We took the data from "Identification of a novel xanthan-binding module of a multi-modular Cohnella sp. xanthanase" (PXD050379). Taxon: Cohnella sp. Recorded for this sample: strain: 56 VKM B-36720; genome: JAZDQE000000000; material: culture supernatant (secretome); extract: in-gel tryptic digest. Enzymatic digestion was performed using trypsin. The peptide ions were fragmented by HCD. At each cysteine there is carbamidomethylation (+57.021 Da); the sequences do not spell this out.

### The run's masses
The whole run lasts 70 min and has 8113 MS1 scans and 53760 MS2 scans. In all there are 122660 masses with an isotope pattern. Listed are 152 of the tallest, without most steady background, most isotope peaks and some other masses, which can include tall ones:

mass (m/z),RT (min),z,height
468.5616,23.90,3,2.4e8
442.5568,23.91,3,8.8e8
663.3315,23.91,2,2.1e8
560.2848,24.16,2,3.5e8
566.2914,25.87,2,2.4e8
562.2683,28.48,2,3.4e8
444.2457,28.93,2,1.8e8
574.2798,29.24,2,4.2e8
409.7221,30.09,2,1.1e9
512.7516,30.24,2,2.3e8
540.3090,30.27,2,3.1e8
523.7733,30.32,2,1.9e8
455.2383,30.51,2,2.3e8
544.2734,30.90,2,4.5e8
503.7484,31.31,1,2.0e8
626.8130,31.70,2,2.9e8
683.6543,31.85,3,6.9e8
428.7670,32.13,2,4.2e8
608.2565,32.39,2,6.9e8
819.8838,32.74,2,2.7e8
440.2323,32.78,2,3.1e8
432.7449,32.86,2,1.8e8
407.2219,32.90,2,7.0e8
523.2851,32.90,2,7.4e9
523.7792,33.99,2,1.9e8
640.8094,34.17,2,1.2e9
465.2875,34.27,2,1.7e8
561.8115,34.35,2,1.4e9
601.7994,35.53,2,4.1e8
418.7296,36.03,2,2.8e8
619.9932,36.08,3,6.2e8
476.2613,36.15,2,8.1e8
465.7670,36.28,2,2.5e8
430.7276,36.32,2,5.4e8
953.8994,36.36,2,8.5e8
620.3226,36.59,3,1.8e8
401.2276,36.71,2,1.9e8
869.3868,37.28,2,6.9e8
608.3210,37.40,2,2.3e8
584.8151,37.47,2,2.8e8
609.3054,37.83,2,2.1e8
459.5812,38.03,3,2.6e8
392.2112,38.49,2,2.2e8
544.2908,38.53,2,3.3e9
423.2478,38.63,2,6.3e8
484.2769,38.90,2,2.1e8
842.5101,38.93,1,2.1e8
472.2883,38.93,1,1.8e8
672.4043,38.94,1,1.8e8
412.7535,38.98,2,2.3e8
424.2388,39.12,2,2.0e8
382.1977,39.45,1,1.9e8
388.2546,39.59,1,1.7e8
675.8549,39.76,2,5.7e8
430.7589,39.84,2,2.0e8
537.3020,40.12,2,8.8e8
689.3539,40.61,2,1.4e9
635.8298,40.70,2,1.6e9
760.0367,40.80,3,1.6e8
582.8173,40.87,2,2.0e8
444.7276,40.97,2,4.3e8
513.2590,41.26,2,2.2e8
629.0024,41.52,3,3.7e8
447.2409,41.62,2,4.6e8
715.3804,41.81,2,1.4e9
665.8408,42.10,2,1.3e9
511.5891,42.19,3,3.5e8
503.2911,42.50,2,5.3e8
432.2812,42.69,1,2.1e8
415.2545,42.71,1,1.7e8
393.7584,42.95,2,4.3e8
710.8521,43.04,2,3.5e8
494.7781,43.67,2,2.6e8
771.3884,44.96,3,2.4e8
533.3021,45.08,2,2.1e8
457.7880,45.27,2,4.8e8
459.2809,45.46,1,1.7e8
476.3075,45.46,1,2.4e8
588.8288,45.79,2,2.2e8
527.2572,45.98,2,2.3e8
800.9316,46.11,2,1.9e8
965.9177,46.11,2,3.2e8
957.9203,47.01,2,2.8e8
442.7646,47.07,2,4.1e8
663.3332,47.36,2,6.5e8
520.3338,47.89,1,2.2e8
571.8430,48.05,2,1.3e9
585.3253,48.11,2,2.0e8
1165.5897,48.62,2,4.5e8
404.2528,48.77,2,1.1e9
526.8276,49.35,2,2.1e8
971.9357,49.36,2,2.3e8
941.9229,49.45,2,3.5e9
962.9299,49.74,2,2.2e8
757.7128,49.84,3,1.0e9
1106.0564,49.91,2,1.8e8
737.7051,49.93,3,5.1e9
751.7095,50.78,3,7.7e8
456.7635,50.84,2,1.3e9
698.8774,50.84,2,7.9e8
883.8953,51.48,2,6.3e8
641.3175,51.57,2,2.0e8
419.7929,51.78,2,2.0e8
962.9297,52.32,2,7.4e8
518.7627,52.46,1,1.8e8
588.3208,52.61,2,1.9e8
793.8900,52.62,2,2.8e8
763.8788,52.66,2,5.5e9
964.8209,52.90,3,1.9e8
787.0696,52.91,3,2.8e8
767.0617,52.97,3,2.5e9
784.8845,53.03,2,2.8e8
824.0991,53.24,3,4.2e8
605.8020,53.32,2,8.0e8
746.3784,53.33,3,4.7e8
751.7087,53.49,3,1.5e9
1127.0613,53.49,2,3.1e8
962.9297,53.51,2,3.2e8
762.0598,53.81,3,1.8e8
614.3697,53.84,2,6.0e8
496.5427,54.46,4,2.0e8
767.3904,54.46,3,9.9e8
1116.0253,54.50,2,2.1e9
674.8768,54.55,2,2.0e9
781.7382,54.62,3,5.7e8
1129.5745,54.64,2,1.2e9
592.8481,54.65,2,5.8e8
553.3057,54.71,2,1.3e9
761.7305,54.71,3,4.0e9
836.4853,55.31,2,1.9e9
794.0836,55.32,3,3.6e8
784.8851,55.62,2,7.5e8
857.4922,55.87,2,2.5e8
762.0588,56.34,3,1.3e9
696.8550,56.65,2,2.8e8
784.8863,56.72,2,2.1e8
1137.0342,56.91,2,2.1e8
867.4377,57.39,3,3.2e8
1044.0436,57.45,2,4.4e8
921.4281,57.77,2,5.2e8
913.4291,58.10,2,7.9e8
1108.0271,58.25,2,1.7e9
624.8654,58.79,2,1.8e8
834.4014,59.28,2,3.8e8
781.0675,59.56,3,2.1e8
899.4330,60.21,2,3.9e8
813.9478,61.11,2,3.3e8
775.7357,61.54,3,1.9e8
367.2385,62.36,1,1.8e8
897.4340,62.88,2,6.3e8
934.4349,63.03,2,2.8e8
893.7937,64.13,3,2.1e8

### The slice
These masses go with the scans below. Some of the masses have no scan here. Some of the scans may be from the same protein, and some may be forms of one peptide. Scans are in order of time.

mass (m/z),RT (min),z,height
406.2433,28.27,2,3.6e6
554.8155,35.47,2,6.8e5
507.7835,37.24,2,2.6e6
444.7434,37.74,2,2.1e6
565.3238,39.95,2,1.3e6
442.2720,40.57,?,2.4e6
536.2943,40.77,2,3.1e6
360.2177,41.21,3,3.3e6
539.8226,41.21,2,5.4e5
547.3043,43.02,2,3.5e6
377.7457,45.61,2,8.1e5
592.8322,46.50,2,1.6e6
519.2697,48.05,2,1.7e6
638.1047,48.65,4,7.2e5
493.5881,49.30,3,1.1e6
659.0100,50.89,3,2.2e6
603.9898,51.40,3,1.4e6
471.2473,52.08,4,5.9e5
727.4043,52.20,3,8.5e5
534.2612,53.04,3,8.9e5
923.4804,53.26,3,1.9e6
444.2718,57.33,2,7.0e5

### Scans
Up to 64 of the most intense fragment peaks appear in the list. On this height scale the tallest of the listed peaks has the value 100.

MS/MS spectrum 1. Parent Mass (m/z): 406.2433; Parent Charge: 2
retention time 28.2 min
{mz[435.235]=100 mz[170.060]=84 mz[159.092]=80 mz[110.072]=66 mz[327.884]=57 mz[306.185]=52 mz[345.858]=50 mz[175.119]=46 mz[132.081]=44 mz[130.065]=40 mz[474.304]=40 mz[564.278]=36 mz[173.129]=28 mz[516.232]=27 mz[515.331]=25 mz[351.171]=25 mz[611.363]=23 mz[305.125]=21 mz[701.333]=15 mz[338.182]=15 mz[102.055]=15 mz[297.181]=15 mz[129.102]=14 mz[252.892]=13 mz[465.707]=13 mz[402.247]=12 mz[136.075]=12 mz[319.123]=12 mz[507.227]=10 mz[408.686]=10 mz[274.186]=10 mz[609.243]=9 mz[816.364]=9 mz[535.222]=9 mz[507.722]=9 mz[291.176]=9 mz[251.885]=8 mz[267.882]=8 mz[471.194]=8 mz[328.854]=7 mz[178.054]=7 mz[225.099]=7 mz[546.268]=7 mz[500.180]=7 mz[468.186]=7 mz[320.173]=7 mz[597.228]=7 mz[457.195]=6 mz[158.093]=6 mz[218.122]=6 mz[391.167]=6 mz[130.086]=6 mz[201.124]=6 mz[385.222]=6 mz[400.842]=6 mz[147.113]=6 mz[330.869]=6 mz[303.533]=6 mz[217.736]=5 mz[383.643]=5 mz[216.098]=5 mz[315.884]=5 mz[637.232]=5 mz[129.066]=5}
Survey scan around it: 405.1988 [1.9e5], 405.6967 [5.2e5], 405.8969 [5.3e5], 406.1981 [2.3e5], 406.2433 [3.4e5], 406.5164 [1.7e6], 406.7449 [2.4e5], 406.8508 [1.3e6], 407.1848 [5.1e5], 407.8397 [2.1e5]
Peak labels: 110.072 = immonium H; 158.093 = y1-NH3; 173.129 = a2; 175.119 = y1; 201.124 = b2; 274.186 = y2; 297.181 = y5-H2O^2+; 306.185 = y5^2+; 320.173 = b3-H2O; 338.182 = b3; 474.304 = y4; 611.363 = y5
Top candidate: SLHSIVR
Est. probability: 85%

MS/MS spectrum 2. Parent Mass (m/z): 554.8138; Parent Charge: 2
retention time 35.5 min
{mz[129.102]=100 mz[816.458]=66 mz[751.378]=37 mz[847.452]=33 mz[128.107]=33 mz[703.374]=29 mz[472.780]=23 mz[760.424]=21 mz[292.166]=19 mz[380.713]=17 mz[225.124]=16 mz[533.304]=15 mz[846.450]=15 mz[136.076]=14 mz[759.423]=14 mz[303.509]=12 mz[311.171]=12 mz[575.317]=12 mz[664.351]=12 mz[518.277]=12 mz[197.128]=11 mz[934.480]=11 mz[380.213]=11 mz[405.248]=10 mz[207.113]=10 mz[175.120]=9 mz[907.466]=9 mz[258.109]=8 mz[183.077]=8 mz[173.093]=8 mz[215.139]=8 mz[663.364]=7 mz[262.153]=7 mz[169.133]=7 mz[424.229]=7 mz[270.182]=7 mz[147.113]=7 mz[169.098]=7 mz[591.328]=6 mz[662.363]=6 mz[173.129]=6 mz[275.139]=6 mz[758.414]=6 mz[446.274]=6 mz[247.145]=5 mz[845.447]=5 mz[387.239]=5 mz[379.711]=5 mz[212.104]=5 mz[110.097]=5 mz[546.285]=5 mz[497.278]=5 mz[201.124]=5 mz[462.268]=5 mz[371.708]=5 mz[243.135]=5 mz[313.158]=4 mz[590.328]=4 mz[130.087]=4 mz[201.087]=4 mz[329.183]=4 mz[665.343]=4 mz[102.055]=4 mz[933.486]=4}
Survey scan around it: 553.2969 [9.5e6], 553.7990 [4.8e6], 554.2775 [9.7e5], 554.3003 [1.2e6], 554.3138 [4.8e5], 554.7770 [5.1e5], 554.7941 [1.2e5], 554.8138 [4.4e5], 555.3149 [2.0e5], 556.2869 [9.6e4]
Peak labels: 102.055 = immonium E; 136.076 = immonium Y; 175.120 = y1; 275.139 = b2-NH3; 292.166 = b2; 387.239 = b3-H2O; 405.248 = b3; 446.274 = y4; 472.780 = y8^2+; 533.304 = b4; 575.317 = y5; 662.363 = b5; 663.364 = b5 isotope; 703.374 = y6; 816.458 = y7
Top candidate: YKLQETLGR isolated at M+1
Est. probability: 99%

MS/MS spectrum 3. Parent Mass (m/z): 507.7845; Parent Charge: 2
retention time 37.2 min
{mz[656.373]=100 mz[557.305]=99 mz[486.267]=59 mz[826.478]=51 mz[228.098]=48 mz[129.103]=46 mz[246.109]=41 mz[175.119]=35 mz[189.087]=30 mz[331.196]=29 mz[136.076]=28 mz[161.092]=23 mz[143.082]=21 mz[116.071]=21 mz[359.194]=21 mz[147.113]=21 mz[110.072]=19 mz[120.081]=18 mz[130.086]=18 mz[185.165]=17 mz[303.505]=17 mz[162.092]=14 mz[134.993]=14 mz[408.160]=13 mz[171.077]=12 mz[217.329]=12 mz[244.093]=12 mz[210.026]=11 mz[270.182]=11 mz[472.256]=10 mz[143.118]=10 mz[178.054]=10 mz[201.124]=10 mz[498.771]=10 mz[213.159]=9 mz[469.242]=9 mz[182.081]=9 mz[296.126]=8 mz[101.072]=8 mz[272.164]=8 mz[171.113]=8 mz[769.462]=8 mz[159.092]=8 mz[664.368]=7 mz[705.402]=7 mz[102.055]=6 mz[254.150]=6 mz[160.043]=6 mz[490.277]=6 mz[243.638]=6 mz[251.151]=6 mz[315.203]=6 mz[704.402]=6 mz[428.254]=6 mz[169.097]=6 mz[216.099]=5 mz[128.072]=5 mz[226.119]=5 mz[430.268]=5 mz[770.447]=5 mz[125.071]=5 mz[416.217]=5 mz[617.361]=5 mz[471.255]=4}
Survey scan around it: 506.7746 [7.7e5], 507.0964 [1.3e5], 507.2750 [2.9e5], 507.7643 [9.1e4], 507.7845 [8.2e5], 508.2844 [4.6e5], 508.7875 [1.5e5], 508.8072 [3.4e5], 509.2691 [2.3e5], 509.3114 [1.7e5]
Peak labels: 143.118 = int GL-CO; 161.092 = a2; 169.097 = int AP; 171.077 = b2-H2O; 171.113 = int GL; 175.119 = y1; 185.165 = int LV-CO; 189.087 = b2; 213.159 = int LV; 228.098 = b3-H2O; 246.109 = b3; 270.182 = int GLV; 331.196 = a4; 359.194 = b4; 469.242 = y4-NH3; 486.267 = y4; 557.305 = y5; 656.373 = y6; 769.462 = y7; 826.478 = y8
Top candidate: STGLVAPVDR
Est. probability: 99%

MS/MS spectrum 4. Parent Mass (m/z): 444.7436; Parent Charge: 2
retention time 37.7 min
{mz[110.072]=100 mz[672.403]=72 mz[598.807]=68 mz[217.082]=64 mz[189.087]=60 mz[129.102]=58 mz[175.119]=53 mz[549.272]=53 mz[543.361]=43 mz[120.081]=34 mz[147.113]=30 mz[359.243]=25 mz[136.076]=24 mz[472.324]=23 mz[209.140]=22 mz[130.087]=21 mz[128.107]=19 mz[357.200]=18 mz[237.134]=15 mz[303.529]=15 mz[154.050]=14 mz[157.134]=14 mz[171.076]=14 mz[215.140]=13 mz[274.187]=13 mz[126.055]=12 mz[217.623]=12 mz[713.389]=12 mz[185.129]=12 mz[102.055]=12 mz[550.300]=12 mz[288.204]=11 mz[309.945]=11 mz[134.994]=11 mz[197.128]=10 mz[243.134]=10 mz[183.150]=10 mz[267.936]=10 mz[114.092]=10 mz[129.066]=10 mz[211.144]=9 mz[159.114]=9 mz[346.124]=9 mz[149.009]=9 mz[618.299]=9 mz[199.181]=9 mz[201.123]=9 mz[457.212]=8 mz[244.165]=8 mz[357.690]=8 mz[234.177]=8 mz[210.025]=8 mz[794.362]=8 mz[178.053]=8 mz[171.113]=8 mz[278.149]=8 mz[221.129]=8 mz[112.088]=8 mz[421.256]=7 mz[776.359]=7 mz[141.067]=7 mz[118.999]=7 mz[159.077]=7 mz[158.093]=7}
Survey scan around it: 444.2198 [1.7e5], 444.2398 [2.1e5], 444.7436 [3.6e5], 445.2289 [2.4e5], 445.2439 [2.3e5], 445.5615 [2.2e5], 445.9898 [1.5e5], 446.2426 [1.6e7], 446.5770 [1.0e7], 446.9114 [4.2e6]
Peak labels: 102.055 = immonium E; 112.088 = immonium R-NH3; 158.093 = y1-NH3; 175.119 = y1; 189.087 = a2; 217.082 = b2; 288.204 = y2; 346.124 = b3; 359.243 = y3; 472.324 = y4; 543.361 = y5; 672.403 = y6
Top candidate: SEEALALR
Est. probability: 99%

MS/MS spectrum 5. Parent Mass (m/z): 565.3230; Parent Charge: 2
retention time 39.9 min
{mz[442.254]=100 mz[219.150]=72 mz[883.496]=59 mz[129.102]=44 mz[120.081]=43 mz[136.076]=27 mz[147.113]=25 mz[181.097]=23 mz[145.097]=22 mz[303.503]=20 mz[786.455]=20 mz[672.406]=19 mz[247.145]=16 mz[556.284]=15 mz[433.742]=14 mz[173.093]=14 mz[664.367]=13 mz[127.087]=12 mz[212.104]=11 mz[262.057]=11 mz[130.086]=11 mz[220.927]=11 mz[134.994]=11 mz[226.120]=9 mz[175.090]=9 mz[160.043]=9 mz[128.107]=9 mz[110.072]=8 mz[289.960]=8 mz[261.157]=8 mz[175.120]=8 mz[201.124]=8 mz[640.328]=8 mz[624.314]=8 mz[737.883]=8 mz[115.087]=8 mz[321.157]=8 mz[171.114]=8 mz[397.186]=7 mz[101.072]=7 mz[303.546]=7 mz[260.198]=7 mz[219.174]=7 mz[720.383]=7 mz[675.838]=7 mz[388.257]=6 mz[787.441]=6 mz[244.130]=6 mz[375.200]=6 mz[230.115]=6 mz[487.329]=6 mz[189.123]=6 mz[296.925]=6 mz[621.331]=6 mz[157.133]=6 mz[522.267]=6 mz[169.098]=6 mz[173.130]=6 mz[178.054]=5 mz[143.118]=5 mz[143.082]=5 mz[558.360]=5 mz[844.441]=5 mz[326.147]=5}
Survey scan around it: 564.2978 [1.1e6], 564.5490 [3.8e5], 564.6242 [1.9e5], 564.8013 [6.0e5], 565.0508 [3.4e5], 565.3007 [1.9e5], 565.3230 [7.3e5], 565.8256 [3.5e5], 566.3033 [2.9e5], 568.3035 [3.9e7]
Peak labels: 101.072 = immonium Q; 120.081 = immonium F; 129.102 = y1-H2O; 130.086 = y1-NH3; 143.118 = int AV-CO; 147.113 = y1; 171.114 = int AV; 212.104 = int PN; 219.150 = a2; 247.145 = b2; 260.198 = y2; 326.147 = int PNN; 388.257 = y3; 397.186 = int PNNA; 433.742 = y8-NH3^2+; 442.254 = y8^2+; 487.329 = y4; 558.360 = y5; 624.314 = int PNNAVQ; 672.406 = y6; 786.455 = y7; 883.496 = y8
Top candidate: FVPNNAVQLK
Est. probability: 50%
Alternative assignments: FVPNNAVQIK (50%)
Leucine and isoleucine cannot be told apart here.

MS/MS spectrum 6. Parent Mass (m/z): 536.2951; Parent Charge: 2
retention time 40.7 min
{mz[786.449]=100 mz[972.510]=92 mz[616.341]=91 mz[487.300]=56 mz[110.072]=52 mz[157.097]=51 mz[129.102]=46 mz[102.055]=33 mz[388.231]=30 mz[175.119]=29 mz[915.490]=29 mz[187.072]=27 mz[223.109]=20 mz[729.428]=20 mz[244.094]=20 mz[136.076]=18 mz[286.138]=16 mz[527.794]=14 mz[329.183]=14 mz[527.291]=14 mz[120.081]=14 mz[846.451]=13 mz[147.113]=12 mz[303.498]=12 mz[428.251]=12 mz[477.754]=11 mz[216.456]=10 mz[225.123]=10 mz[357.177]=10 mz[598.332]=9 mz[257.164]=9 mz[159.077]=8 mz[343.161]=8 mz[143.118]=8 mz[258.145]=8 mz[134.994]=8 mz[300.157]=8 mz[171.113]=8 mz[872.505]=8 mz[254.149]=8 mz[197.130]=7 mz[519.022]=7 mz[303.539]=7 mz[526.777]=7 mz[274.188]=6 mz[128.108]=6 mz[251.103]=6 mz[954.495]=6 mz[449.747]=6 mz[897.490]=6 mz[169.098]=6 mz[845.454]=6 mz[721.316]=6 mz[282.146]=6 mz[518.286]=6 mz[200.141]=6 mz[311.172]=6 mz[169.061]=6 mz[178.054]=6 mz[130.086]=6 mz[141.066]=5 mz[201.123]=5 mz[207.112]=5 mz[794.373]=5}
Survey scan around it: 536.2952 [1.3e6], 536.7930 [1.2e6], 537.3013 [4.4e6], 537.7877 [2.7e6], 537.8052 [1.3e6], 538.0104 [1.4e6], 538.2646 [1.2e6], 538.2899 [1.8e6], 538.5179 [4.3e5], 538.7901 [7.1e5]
Peak labels: 102.055 = immonium E; 129.102 = a2; 143.118 = int GL-CO; 157.097 = b2; 159.077 = int GE-CO; 169.061 = int GE-H2O; 171.113 = int GL; 175.119 = y1; 187.072 = int GE; 244.094 = int GEG; 257.164 = y2-NH3; 258.145 = a3; 274.188 = y2; 286.138 = b3; 300.157 = y5-NH3^2+; 343.161 = b4; 357.177 = int GEGL; 388.231 = y3; 477.754 = y9-H2O^2+; 487.300 = y4; 527.291 = prec-H2O^2+; 527.794 = prec-H2O^2+ isotope; 598.332 = y5-H2O; 616.341 = y5; 729.428 = y6; 786.449 = y7; 915.490 = y8; 954.495 = y9-H2O; 972.510 = y9
Top candidate: VGEGLEVNVR
Est. probability: 99%

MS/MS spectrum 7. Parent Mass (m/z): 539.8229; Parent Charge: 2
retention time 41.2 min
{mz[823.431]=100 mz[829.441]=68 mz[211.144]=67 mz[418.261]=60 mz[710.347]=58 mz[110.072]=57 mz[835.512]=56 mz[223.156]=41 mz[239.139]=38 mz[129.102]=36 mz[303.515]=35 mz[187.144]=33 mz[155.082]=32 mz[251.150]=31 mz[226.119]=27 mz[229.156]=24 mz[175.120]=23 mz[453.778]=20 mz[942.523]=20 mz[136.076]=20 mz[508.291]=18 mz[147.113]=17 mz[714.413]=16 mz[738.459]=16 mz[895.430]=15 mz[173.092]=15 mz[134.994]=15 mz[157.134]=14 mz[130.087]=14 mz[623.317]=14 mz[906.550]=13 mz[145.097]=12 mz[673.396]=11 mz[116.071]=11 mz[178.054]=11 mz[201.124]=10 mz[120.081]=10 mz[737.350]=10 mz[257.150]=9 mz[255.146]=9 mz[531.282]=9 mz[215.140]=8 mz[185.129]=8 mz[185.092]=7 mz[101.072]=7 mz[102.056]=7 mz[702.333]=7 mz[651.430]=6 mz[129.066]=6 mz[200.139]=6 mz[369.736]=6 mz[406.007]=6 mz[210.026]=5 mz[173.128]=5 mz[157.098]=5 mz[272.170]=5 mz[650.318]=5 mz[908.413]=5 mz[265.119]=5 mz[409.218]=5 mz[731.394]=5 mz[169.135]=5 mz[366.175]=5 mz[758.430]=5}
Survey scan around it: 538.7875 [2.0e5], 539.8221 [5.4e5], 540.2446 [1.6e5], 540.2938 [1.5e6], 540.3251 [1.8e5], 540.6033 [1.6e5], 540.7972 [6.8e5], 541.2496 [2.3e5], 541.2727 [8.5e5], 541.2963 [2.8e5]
Peak labels: 110.072 = immonium H; 145.097 = a2; 155.082 = b2-H2O; 173.092 = b2; 175.120 = y1; 226.119 = b3-H2O; 369.736 = y6^2+; 418.261 = y7^2+; 453.778 = y8^2+; 651.430 = y5; 738.459 = y6; 835.512 = y7; 906.550 = y8
Top candidate: ATAPSIHLIR
Est. probability: 99%

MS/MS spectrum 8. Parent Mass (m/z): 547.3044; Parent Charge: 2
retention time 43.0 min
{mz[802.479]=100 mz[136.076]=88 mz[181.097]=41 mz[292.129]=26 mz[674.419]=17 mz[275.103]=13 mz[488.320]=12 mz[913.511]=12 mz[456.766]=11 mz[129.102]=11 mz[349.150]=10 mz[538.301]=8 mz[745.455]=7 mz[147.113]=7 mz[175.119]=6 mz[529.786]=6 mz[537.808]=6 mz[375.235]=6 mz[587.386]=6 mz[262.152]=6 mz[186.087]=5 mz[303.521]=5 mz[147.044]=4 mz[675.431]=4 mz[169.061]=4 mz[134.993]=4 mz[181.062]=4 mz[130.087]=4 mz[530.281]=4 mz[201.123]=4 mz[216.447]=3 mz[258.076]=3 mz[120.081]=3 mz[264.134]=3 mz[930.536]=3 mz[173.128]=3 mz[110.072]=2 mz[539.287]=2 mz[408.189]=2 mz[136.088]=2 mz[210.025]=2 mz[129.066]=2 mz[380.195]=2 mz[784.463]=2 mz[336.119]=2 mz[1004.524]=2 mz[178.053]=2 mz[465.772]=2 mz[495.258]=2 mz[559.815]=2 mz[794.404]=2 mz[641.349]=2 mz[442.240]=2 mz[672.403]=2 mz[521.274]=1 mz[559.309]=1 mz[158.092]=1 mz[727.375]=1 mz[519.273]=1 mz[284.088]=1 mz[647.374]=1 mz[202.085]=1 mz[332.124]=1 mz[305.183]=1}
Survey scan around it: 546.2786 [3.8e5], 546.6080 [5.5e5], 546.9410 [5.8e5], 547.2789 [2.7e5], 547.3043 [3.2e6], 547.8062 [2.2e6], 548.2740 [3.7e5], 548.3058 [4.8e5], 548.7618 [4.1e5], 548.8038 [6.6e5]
Peak labels: 129.066 = int GA; 136.076 = immonium Y; 158.092 = y1-NH3; 173.128 = int LS-CO; 175.119 = y1; 186.087 = int QG; 201.123 = int LS; 262.152 = y2; 264.134 = a2; 275.103 = b2-NH3; 292.129 = b2; 332.124 = b3-NH3; 349.150 = b3; 375.235 = y3; 456.766 = y9-H2O^2+; 465.772 = y9^2+; 488.320 = y4; 538.301 = prec-H2O^2+; 587.386 = y5; 674.419 = y6; 745.455 = y7; 784.463 = y8-H2O; 802.479 = y8; 913.511 = y9-NH3; 930.536 = y9
Top candidate: YQGASVLLSR
Est. probability: 99%

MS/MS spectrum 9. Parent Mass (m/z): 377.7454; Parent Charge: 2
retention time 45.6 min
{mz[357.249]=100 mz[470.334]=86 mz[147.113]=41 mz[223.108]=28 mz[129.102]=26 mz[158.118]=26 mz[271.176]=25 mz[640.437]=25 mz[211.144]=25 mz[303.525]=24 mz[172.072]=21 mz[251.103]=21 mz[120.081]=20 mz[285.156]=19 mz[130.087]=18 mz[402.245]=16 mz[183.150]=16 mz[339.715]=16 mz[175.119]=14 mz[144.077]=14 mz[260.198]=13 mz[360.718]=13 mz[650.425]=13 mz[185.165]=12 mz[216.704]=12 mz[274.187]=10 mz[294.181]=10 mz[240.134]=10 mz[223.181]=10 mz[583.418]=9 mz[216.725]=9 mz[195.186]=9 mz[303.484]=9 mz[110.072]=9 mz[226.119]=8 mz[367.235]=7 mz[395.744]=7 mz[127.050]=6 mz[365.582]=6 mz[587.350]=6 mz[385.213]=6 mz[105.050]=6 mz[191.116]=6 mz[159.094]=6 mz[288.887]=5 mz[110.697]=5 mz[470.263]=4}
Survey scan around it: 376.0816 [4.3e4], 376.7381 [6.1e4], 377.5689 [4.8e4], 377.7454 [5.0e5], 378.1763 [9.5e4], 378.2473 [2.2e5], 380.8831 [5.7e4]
Peak labels: 129.102 = y1-H2O; 130.087 = y1-NH3; 144.077 = a2; 147.113 = y1; 172.072 = b2; 183.150 = int LP-CO; 211.144 = int LP; 260.198 = y2; 285.156 = b3; 357.249 = y3; 470.334 = y4; 583.418 = y5; 640.437 = y6
Top candidate: NGILPIK
Est. probability: 99%

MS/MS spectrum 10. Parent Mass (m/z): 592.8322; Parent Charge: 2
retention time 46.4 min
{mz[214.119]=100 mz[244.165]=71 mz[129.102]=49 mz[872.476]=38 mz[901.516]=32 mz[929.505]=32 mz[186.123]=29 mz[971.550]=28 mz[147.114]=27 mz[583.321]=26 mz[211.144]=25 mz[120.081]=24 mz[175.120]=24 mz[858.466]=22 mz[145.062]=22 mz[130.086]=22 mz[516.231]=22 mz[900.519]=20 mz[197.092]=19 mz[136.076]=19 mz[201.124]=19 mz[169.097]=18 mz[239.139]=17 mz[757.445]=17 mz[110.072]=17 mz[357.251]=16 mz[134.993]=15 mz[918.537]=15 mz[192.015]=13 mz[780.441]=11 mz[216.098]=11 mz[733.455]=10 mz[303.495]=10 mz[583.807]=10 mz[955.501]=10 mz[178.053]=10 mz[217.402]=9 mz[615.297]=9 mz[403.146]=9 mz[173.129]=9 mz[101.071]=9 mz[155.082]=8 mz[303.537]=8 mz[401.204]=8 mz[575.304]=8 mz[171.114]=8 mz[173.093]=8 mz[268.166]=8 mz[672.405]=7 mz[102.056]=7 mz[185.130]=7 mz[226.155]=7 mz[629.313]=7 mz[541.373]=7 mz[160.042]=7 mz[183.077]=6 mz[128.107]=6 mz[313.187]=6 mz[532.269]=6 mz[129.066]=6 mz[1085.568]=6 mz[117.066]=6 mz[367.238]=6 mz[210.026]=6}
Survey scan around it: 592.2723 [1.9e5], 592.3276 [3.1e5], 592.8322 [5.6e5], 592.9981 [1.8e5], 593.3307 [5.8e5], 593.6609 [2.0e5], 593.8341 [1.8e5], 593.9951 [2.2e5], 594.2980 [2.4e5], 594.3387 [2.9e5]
Peak labels: 129.102 = y1-H2O; 130.086 = y1-NH3; 147.114 = y1; 186.123 = a2; 197.092 = b2-NH3; 214.119 = b2; 226.155 = y2-H2O; 244.165 = y2; 313.187 = b3; 357.251 = y3; 401.204 = int TDAI; 403.146 = int DTDA; 541.373 = y5; 757.445 = y7; 872.476 = y8; 971.550 = y9; 1085.568 = y10
Top candidate: VNVDTDAIIPK
Est. probability: 99%

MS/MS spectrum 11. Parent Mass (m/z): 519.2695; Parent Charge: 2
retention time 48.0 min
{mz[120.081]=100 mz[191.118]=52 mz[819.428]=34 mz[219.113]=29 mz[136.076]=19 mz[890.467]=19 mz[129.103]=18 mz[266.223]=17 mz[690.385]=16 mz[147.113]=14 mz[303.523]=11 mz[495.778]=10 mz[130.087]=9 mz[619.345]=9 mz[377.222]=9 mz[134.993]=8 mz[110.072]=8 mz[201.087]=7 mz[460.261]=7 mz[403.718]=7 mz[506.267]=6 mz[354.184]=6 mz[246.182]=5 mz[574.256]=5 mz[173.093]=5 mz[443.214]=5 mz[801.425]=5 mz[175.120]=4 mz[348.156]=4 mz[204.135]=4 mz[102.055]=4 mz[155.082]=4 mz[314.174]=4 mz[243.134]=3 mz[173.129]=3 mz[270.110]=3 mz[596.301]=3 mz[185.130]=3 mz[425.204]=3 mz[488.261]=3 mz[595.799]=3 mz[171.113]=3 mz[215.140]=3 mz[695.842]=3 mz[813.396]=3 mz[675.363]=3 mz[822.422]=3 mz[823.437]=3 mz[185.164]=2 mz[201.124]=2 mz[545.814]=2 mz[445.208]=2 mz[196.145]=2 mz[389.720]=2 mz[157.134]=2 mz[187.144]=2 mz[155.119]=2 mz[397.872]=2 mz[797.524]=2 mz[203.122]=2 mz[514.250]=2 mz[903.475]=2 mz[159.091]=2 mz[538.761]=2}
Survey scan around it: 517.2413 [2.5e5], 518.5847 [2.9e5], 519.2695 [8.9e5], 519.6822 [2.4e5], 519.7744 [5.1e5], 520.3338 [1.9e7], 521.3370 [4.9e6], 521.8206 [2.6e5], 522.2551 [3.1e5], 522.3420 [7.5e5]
Peak labels: 102.055 = immonium E; 120.081 = immonium F; 129.103 = y1-H2O; 130.087 = y1-NH3; 147.113 = y1; 157.134 = int AL-CO; 173.093 = int AE-CO; 185.130 = int AL; 191.118 = a2; 201.087 = int AE; 215.140 = int LE-CO; 219.113 = b2; 243.134 = int LE; 246.182 = y2; 314.174 = int EAL; 348.156 = b3; 377.222 = y3; 443.214 = int EALE; 506.267 = y4; 619.345 = y5; 690.385 = y6; 801.425 = y7-H2O; 819.428 = y7; 890.467 = y8
Top candidate: FAEALEMVK
Est. probability: 99%

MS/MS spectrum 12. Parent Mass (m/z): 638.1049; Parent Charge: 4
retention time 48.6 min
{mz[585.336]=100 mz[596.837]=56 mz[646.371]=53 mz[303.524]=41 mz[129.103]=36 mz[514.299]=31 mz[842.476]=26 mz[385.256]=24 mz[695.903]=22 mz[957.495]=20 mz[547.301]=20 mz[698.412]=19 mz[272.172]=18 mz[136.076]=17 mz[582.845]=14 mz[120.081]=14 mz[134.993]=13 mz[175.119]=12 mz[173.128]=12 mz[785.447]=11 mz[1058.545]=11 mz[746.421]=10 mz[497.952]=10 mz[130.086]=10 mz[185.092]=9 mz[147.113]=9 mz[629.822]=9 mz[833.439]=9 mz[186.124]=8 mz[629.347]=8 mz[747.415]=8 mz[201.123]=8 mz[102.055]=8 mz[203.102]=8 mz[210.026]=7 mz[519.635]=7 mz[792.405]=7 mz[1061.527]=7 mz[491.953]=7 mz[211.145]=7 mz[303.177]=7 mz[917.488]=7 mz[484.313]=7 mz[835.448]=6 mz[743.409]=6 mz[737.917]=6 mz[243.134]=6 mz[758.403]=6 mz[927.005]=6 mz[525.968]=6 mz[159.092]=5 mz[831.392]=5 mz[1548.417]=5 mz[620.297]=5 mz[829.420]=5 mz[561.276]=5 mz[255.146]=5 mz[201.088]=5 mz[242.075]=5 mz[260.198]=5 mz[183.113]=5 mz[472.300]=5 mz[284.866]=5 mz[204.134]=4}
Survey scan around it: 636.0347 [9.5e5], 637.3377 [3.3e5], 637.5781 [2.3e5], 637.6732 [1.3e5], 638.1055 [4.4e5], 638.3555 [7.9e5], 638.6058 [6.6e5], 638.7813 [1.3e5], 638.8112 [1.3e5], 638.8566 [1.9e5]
Peak labels: 102.055 = immonium E; 173.128 = int VT-CO; 175.119 = y1; 183.113 = int VT-H2O; 185.092 = int TT-H2O; 201.088 = int AE; 201.123 = int VT; 203.102 = int TT; 211.145 = b2-NH3; 243.134 = int EI; 255.146 = y2-NH3; 272.172 = y2; 385.256 = y3; 497.952 = b14^3+; 514.299 = y4; 547.301 = b10^2+; 585.336 = y5; 596.837 = b11^2+; 646.371 = b12^2+; 695.903 = b13^2+; 698.412 = y6; 737.917 = b14-NH3^2+; 746.421 = b14^2+; 785.447 = y7; 842.476 = y8; 917.488 = b18-H2O^2+; 957.495 = y9; 1058.545 = y10
Top candidate: KVIQEHSTLGVVVTTDGSIAEIPR
Est. probability: 99%

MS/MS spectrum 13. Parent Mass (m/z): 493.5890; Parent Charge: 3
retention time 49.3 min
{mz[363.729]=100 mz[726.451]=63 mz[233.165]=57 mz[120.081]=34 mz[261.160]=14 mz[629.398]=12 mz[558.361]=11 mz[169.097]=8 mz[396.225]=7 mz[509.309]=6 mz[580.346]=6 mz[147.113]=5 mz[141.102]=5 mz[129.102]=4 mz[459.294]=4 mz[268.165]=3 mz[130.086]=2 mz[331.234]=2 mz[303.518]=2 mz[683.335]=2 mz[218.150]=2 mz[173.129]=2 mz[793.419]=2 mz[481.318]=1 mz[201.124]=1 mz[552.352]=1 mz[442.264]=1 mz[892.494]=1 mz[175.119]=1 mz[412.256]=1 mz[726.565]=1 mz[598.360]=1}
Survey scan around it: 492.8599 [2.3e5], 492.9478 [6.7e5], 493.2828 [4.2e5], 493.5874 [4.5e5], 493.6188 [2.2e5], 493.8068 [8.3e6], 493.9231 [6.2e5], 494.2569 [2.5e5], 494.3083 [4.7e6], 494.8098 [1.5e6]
Peak labels: 120.081 = immonium F; 173.129 = a2; 175.119 = y1; 201.124 = b2; 683.335 = y11^2+; 793.419 = y6; 892.494 = y7
Top candidate: LSEEQVDDLFKR
Est. probability: 90%

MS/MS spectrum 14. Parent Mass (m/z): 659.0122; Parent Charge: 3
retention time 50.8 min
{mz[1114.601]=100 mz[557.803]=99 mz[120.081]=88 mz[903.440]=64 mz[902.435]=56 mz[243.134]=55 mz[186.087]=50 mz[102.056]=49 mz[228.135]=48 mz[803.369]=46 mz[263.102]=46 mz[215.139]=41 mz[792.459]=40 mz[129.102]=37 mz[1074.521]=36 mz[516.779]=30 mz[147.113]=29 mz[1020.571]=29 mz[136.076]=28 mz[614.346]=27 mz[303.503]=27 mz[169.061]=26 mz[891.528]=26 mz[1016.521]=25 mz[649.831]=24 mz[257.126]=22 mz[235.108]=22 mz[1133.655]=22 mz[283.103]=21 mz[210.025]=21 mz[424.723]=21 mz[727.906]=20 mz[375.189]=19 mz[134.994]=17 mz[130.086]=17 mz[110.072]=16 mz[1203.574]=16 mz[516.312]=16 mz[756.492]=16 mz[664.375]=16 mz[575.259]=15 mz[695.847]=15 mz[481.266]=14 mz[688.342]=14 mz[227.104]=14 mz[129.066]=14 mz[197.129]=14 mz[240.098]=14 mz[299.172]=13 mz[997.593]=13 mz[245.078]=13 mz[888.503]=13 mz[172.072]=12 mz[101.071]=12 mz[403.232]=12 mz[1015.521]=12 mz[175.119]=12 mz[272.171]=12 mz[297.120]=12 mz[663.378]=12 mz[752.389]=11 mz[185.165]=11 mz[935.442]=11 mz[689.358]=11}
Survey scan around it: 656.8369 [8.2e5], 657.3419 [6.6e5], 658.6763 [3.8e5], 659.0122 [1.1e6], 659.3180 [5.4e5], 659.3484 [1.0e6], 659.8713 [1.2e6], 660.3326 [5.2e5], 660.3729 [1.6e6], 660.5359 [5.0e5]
Peak labels: 101.071 = immonium Q; 102.056 = immonium E; 120.081 = immonium F; 175.119 = y1; 228.135 = int GAV; 235.108 = a2; 257.126 = int QGA; 263.102 = b2; 272.171 = y2; 557.803 = y9^2+; 614.346 = y10^2+; 727.906 = y13^2+; 888.503 = y7; 1114.601 = y9
Top candidate: FDEQGAVIPEFNLNKPR isolated at M+1
Est. probability: 90%

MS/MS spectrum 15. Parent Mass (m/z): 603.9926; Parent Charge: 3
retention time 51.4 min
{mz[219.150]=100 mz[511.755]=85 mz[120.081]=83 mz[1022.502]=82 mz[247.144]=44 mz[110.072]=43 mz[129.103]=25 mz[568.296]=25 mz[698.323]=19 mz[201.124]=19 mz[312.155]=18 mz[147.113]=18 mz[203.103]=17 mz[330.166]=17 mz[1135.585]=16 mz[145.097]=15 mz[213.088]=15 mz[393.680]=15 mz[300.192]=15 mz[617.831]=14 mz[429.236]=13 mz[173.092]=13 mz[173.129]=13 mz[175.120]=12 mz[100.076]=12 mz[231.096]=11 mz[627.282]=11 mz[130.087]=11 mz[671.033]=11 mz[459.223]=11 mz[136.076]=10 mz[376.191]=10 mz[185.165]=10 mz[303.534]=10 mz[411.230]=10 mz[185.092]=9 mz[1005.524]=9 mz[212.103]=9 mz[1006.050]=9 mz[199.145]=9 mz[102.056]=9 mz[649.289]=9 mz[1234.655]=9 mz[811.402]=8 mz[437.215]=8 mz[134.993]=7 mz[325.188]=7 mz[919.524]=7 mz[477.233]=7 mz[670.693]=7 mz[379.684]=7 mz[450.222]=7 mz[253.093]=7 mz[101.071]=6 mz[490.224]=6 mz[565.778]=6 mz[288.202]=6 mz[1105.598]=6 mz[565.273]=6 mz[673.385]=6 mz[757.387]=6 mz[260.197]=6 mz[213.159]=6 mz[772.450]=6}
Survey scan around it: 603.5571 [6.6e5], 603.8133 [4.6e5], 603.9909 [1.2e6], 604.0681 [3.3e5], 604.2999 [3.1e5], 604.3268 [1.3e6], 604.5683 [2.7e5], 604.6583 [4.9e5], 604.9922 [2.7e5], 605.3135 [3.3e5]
Peak labels: 102.056 = immonium E; 110.072 = immonium H; 120.081 = immonium F; 173.129 = int TV-CO; 175.120 = y1; 185.165 = int VL-CO; 199.145 = int VV; 201.124 = int TV; 203.103 = int ET-CO; 212.103 = int PN; 213.088 = int ET-H2O; 213.159 = int VL; 219.150 = a2; 231.096 = int ET; 247.144 = b2; 300.192 = int TVV; 312.155 = int VET-H2O; 325.188 = int LPN; 330.166 = int VET; 376.191 = b3; 429.236 = int VETV; 459.223 = b4-H2O; 477.233 = b4; 490.224 = y4; 511.755 = y9^2+; 568.296 = y10^2+; 617.831 = y11^2+; 627.282 = y5; 698.323 = y6; 811.402 = y7; 1022.502 = y9; 1135.585 = y10; 1234.655 = y11
Top candidate: FVETVVLPNIAHEADR
Est. probability: 90%

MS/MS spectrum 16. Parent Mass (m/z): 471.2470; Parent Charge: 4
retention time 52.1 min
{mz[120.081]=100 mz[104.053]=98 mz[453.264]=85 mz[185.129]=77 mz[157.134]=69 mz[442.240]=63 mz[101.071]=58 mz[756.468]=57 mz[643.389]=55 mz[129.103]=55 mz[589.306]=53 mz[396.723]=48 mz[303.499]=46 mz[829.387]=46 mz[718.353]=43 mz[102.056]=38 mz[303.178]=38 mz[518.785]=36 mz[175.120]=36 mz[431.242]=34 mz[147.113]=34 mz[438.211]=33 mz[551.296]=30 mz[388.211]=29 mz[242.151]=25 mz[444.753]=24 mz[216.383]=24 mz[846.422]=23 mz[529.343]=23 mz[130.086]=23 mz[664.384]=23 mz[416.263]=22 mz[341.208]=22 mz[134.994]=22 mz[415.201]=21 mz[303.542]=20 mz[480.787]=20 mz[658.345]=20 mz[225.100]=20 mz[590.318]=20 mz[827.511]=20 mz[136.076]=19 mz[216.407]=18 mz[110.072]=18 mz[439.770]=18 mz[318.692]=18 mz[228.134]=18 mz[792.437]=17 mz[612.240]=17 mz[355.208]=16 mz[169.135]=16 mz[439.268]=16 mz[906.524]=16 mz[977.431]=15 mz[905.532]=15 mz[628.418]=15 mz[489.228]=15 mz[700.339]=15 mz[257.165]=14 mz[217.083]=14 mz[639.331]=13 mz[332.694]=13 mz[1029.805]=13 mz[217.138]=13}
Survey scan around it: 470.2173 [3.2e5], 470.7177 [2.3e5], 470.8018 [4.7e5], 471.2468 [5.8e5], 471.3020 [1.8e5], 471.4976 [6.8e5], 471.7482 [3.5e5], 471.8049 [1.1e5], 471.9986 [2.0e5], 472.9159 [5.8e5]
Peak labels: 101.071 = immonium Q; 102.056 = immonium E; 104.053 = immonium M; 110.072 = immonium H; 120.081 = immonium F; 129.103 = y1-H2O; 130.086 = y1-NH3; 147.113 = y1; 225.100 = int SH; 242.151 = int LQ; 332.694 = b6^2+; 355.208 = y3; 388.211 = b7-NH3^2+; 396.723 = b7^2+; 415.201 = y7-NH3^2+; 438.211 = b4; 442.240 = y4; 444.753 = b8-NH3^2+; 453.264 = b8^2+; 489.228 = y8^2+; 518.785 = b9^2+; 551.296 = b5; 589.306 = y5; 664.384 = b6; 700.339 = y6-H2O; 718.353 = y6; 792.437 = b7; 829.387 = y7-NH3; 846.422 = y7; 905.532 = b8
Top candidate: GKDHLLQLMQEFSHAK
Est. probability: 99%

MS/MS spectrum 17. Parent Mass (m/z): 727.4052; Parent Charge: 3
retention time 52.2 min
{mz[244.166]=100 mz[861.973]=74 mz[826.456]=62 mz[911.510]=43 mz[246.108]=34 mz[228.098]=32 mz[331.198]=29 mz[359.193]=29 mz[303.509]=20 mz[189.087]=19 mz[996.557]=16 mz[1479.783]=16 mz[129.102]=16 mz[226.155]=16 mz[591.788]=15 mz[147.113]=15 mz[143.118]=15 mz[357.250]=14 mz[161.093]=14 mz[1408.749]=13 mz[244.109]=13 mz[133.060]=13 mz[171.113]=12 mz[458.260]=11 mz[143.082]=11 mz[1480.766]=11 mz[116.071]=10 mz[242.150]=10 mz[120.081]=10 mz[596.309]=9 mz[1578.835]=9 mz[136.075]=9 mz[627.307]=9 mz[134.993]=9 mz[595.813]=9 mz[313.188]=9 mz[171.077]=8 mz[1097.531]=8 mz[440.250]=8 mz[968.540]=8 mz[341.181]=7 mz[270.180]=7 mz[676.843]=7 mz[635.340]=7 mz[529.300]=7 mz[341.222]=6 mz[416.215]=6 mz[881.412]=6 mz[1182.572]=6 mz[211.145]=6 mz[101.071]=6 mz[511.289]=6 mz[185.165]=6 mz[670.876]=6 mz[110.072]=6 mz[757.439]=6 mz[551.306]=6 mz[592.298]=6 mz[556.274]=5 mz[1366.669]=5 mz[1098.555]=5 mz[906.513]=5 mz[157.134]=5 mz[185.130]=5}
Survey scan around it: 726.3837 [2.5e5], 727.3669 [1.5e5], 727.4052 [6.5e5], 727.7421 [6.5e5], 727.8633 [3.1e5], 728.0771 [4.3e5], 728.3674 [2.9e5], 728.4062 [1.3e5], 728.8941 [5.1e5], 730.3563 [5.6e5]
Relative to scan 10, the neutral mass is about 995.54 Da heavier. Shared peaks include scan 10's y1, y2, y3 and y7.
Peak labels: 129.102 = y1-H2O; 143.118 = int GL-CO; 147.113 = y1; 157.134 = int AI-CO; 161.093 = a2; 171.077 = b2-H2O; 171.113 = int GL; 185.130 = int AI; 189.087 = b2; 211.145 = int IP; 226.155 = y2-H2O; 228.098 = b3-H2O; 244.166 = y2; 246.108 = b3; 270.180 = int GLV; 313.188 = int VNV; 331.198 = a4; 341.181 = b4-H2O; 357.250 = y3; 359.193 = b4; 440.250 = b5-H2O; 458.260 = b5; 511.289 = b6-H2O; 529.300 = b6; 670.876 = y12^2+; 757.439 = y7; 826.456 = y15^2+; 861.973 = y16^2+; 911.510 = y17^2+; 996.557 = b10
Top candidate: STGLVAPVDRVNVDTDAIIPK
Est. probability: 99%

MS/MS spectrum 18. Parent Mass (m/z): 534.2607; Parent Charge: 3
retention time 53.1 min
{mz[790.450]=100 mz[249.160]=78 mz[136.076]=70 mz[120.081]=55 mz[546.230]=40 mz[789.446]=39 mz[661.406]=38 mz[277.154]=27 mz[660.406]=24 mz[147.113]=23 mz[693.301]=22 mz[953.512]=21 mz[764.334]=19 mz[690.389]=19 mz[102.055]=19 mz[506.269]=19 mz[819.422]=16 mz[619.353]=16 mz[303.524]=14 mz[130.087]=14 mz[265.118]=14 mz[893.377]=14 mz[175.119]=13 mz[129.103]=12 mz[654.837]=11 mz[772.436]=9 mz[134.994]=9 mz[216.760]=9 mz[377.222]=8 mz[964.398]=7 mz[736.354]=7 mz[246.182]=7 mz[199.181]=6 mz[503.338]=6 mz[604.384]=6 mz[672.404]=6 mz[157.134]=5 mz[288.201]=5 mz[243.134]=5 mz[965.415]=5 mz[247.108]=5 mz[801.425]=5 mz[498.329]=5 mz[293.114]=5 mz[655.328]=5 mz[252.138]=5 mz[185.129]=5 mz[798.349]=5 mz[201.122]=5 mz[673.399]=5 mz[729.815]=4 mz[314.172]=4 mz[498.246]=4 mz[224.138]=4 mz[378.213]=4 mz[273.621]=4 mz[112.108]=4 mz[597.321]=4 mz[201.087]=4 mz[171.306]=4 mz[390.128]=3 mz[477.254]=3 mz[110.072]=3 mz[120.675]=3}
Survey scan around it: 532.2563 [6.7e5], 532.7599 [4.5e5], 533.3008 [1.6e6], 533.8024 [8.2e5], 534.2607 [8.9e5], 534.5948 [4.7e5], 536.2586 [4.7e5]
Against scan 11, this peptide measures about 563.24 Da heavier. Shared peaks include that scan's y1, y2, y3, y4, y5, y6 and y7.
Peak labels: 102.055 = a1; 120.081 = immonium F; 129.103 = y1-H2O; 130.087 = y1-NH3; 136.076 = immonium Y; 147.113 = y1; 157.134 = int AL-CO; 185.129 = int AL; 201.087 = int AE; 243.134 = int LE; 246.182 = y2; 265.118 = a2; 273.621 = b4-H2O^2+; 293.114 = b2; 314.172 = int EAL; 377.222 = y3; 390.128 = b3-H2O; 506.269 = y4; 546.230 = b4-H2O; 597.321 = y10^2+; 619.353 = y5; 654.837 = y11^2+; 690.389 = y6; 693.301 = b5-H2O; 764.334 = b6-H2O; 801.425 = y7-H2O; 819.422 = y7; 893.377 = b7-H2O; 965.415 = b8-NH3
Top candidate: EYDRFAEALEMVK
Est. probability: 99%

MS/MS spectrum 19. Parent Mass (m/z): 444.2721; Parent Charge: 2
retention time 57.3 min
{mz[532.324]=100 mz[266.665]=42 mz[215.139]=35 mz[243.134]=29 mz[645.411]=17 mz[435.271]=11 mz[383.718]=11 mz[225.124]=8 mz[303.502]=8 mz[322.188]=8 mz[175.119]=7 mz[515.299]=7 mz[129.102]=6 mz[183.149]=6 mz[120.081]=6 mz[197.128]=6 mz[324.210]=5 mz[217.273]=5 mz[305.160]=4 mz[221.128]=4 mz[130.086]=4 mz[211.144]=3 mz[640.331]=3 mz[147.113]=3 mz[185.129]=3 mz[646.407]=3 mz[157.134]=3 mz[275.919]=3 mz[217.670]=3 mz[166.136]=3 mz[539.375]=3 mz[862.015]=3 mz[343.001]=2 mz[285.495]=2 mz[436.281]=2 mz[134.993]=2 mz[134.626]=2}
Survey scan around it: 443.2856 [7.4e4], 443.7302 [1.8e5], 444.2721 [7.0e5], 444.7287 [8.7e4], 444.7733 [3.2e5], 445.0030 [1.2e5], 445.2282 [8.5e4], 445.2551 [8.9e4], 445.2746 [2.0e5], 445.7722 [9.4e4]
Peak labels: 120.081 = immonium F; 175.119 = y1; 183.149 = int IP-CO; 211.144 = int IP; 215.139 = a2; 225.124 = b2-H2O; 243.134 = b2; 266.665 = y4^2+; 305.160 = y2-NH3; 322.188 = y2; 435.271 = y3; 515.299 = y4-NH3; 532.324 = y4; 645.411 = y5
Top candidate: ELIPLFR
Est. probability: 30%
Alternative assignments: ELLPIFR (30%); EILPLFR (30%)
Leucine and isoleucine cannot be told apart here.

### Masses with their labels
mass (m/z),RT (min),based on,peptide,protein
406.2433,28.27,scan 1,SLHSIVR,spoIVA
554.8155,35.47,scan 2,YKLQETLGR isolated at M+1,spoIVA
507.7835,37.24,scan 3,STGLVAPVDR,leuD
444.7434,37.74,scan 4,SEEALALR,spoIVA
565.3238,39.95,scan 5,FVPNNAVQLK (I or L uncertain),spoIVA
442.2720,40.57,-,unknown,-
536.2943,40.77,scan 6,VGEGLEVNVR,spoIVA
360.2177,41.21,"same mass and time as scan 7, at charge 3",ATAPSIHLIR,spoIVA
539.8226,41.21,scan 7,ATAPSIHLIR,spoIVA
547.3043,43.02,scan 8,YQGASVLLSR,a variant or close relative of leuD
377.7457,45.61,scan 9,NGILPIK,a variant or close relative of leuD
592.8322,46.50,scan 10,VNVDTDAIIPK,leuD
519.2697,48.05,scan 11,FAEALEMVK,spoIVA
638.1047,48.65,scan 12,KVIQEHSTLGVVVTTDGSIAEIPR,a variant or close relative of spoIVA
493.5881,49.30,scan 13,LSEEQVDDLFKR,leuD
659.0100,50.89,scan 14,FDEQGAVIPEFNLNKPR isolated at M+1,leuD
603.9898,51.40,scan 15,FVETVVLPNIAHEADR,spoIVA
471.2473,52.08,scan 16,GKDHLLQLMQEFSHAK,spoIVA
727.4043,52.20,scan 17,STGLVAPVDRVNVDTDAIIPK,leuD
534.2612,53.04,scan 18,EYDRFAEALEMVK,spoIVA
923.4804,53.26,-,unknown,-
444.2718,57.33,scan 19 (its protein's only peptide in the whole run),ELIPLFR (I or L uncertain),murD (rests on one peptide)

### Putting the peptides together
- Scans 1, 2, 4, 5, 6, 7, 11, 12, 15, 16 and 18: 11 peptides of Stage IV sporulation protein A (spoIVA, A0ABT6TF68, Cohnella hashimotonis) or of its close relatives.
- Scans 3, 8, 9, 10, 13, 14 and 17: 7 peptides of 3-isopropylmalate dehydratase small subunit (leuD, A0ABT6TFF3, Cohnella hashimotonis) or of its close relatives.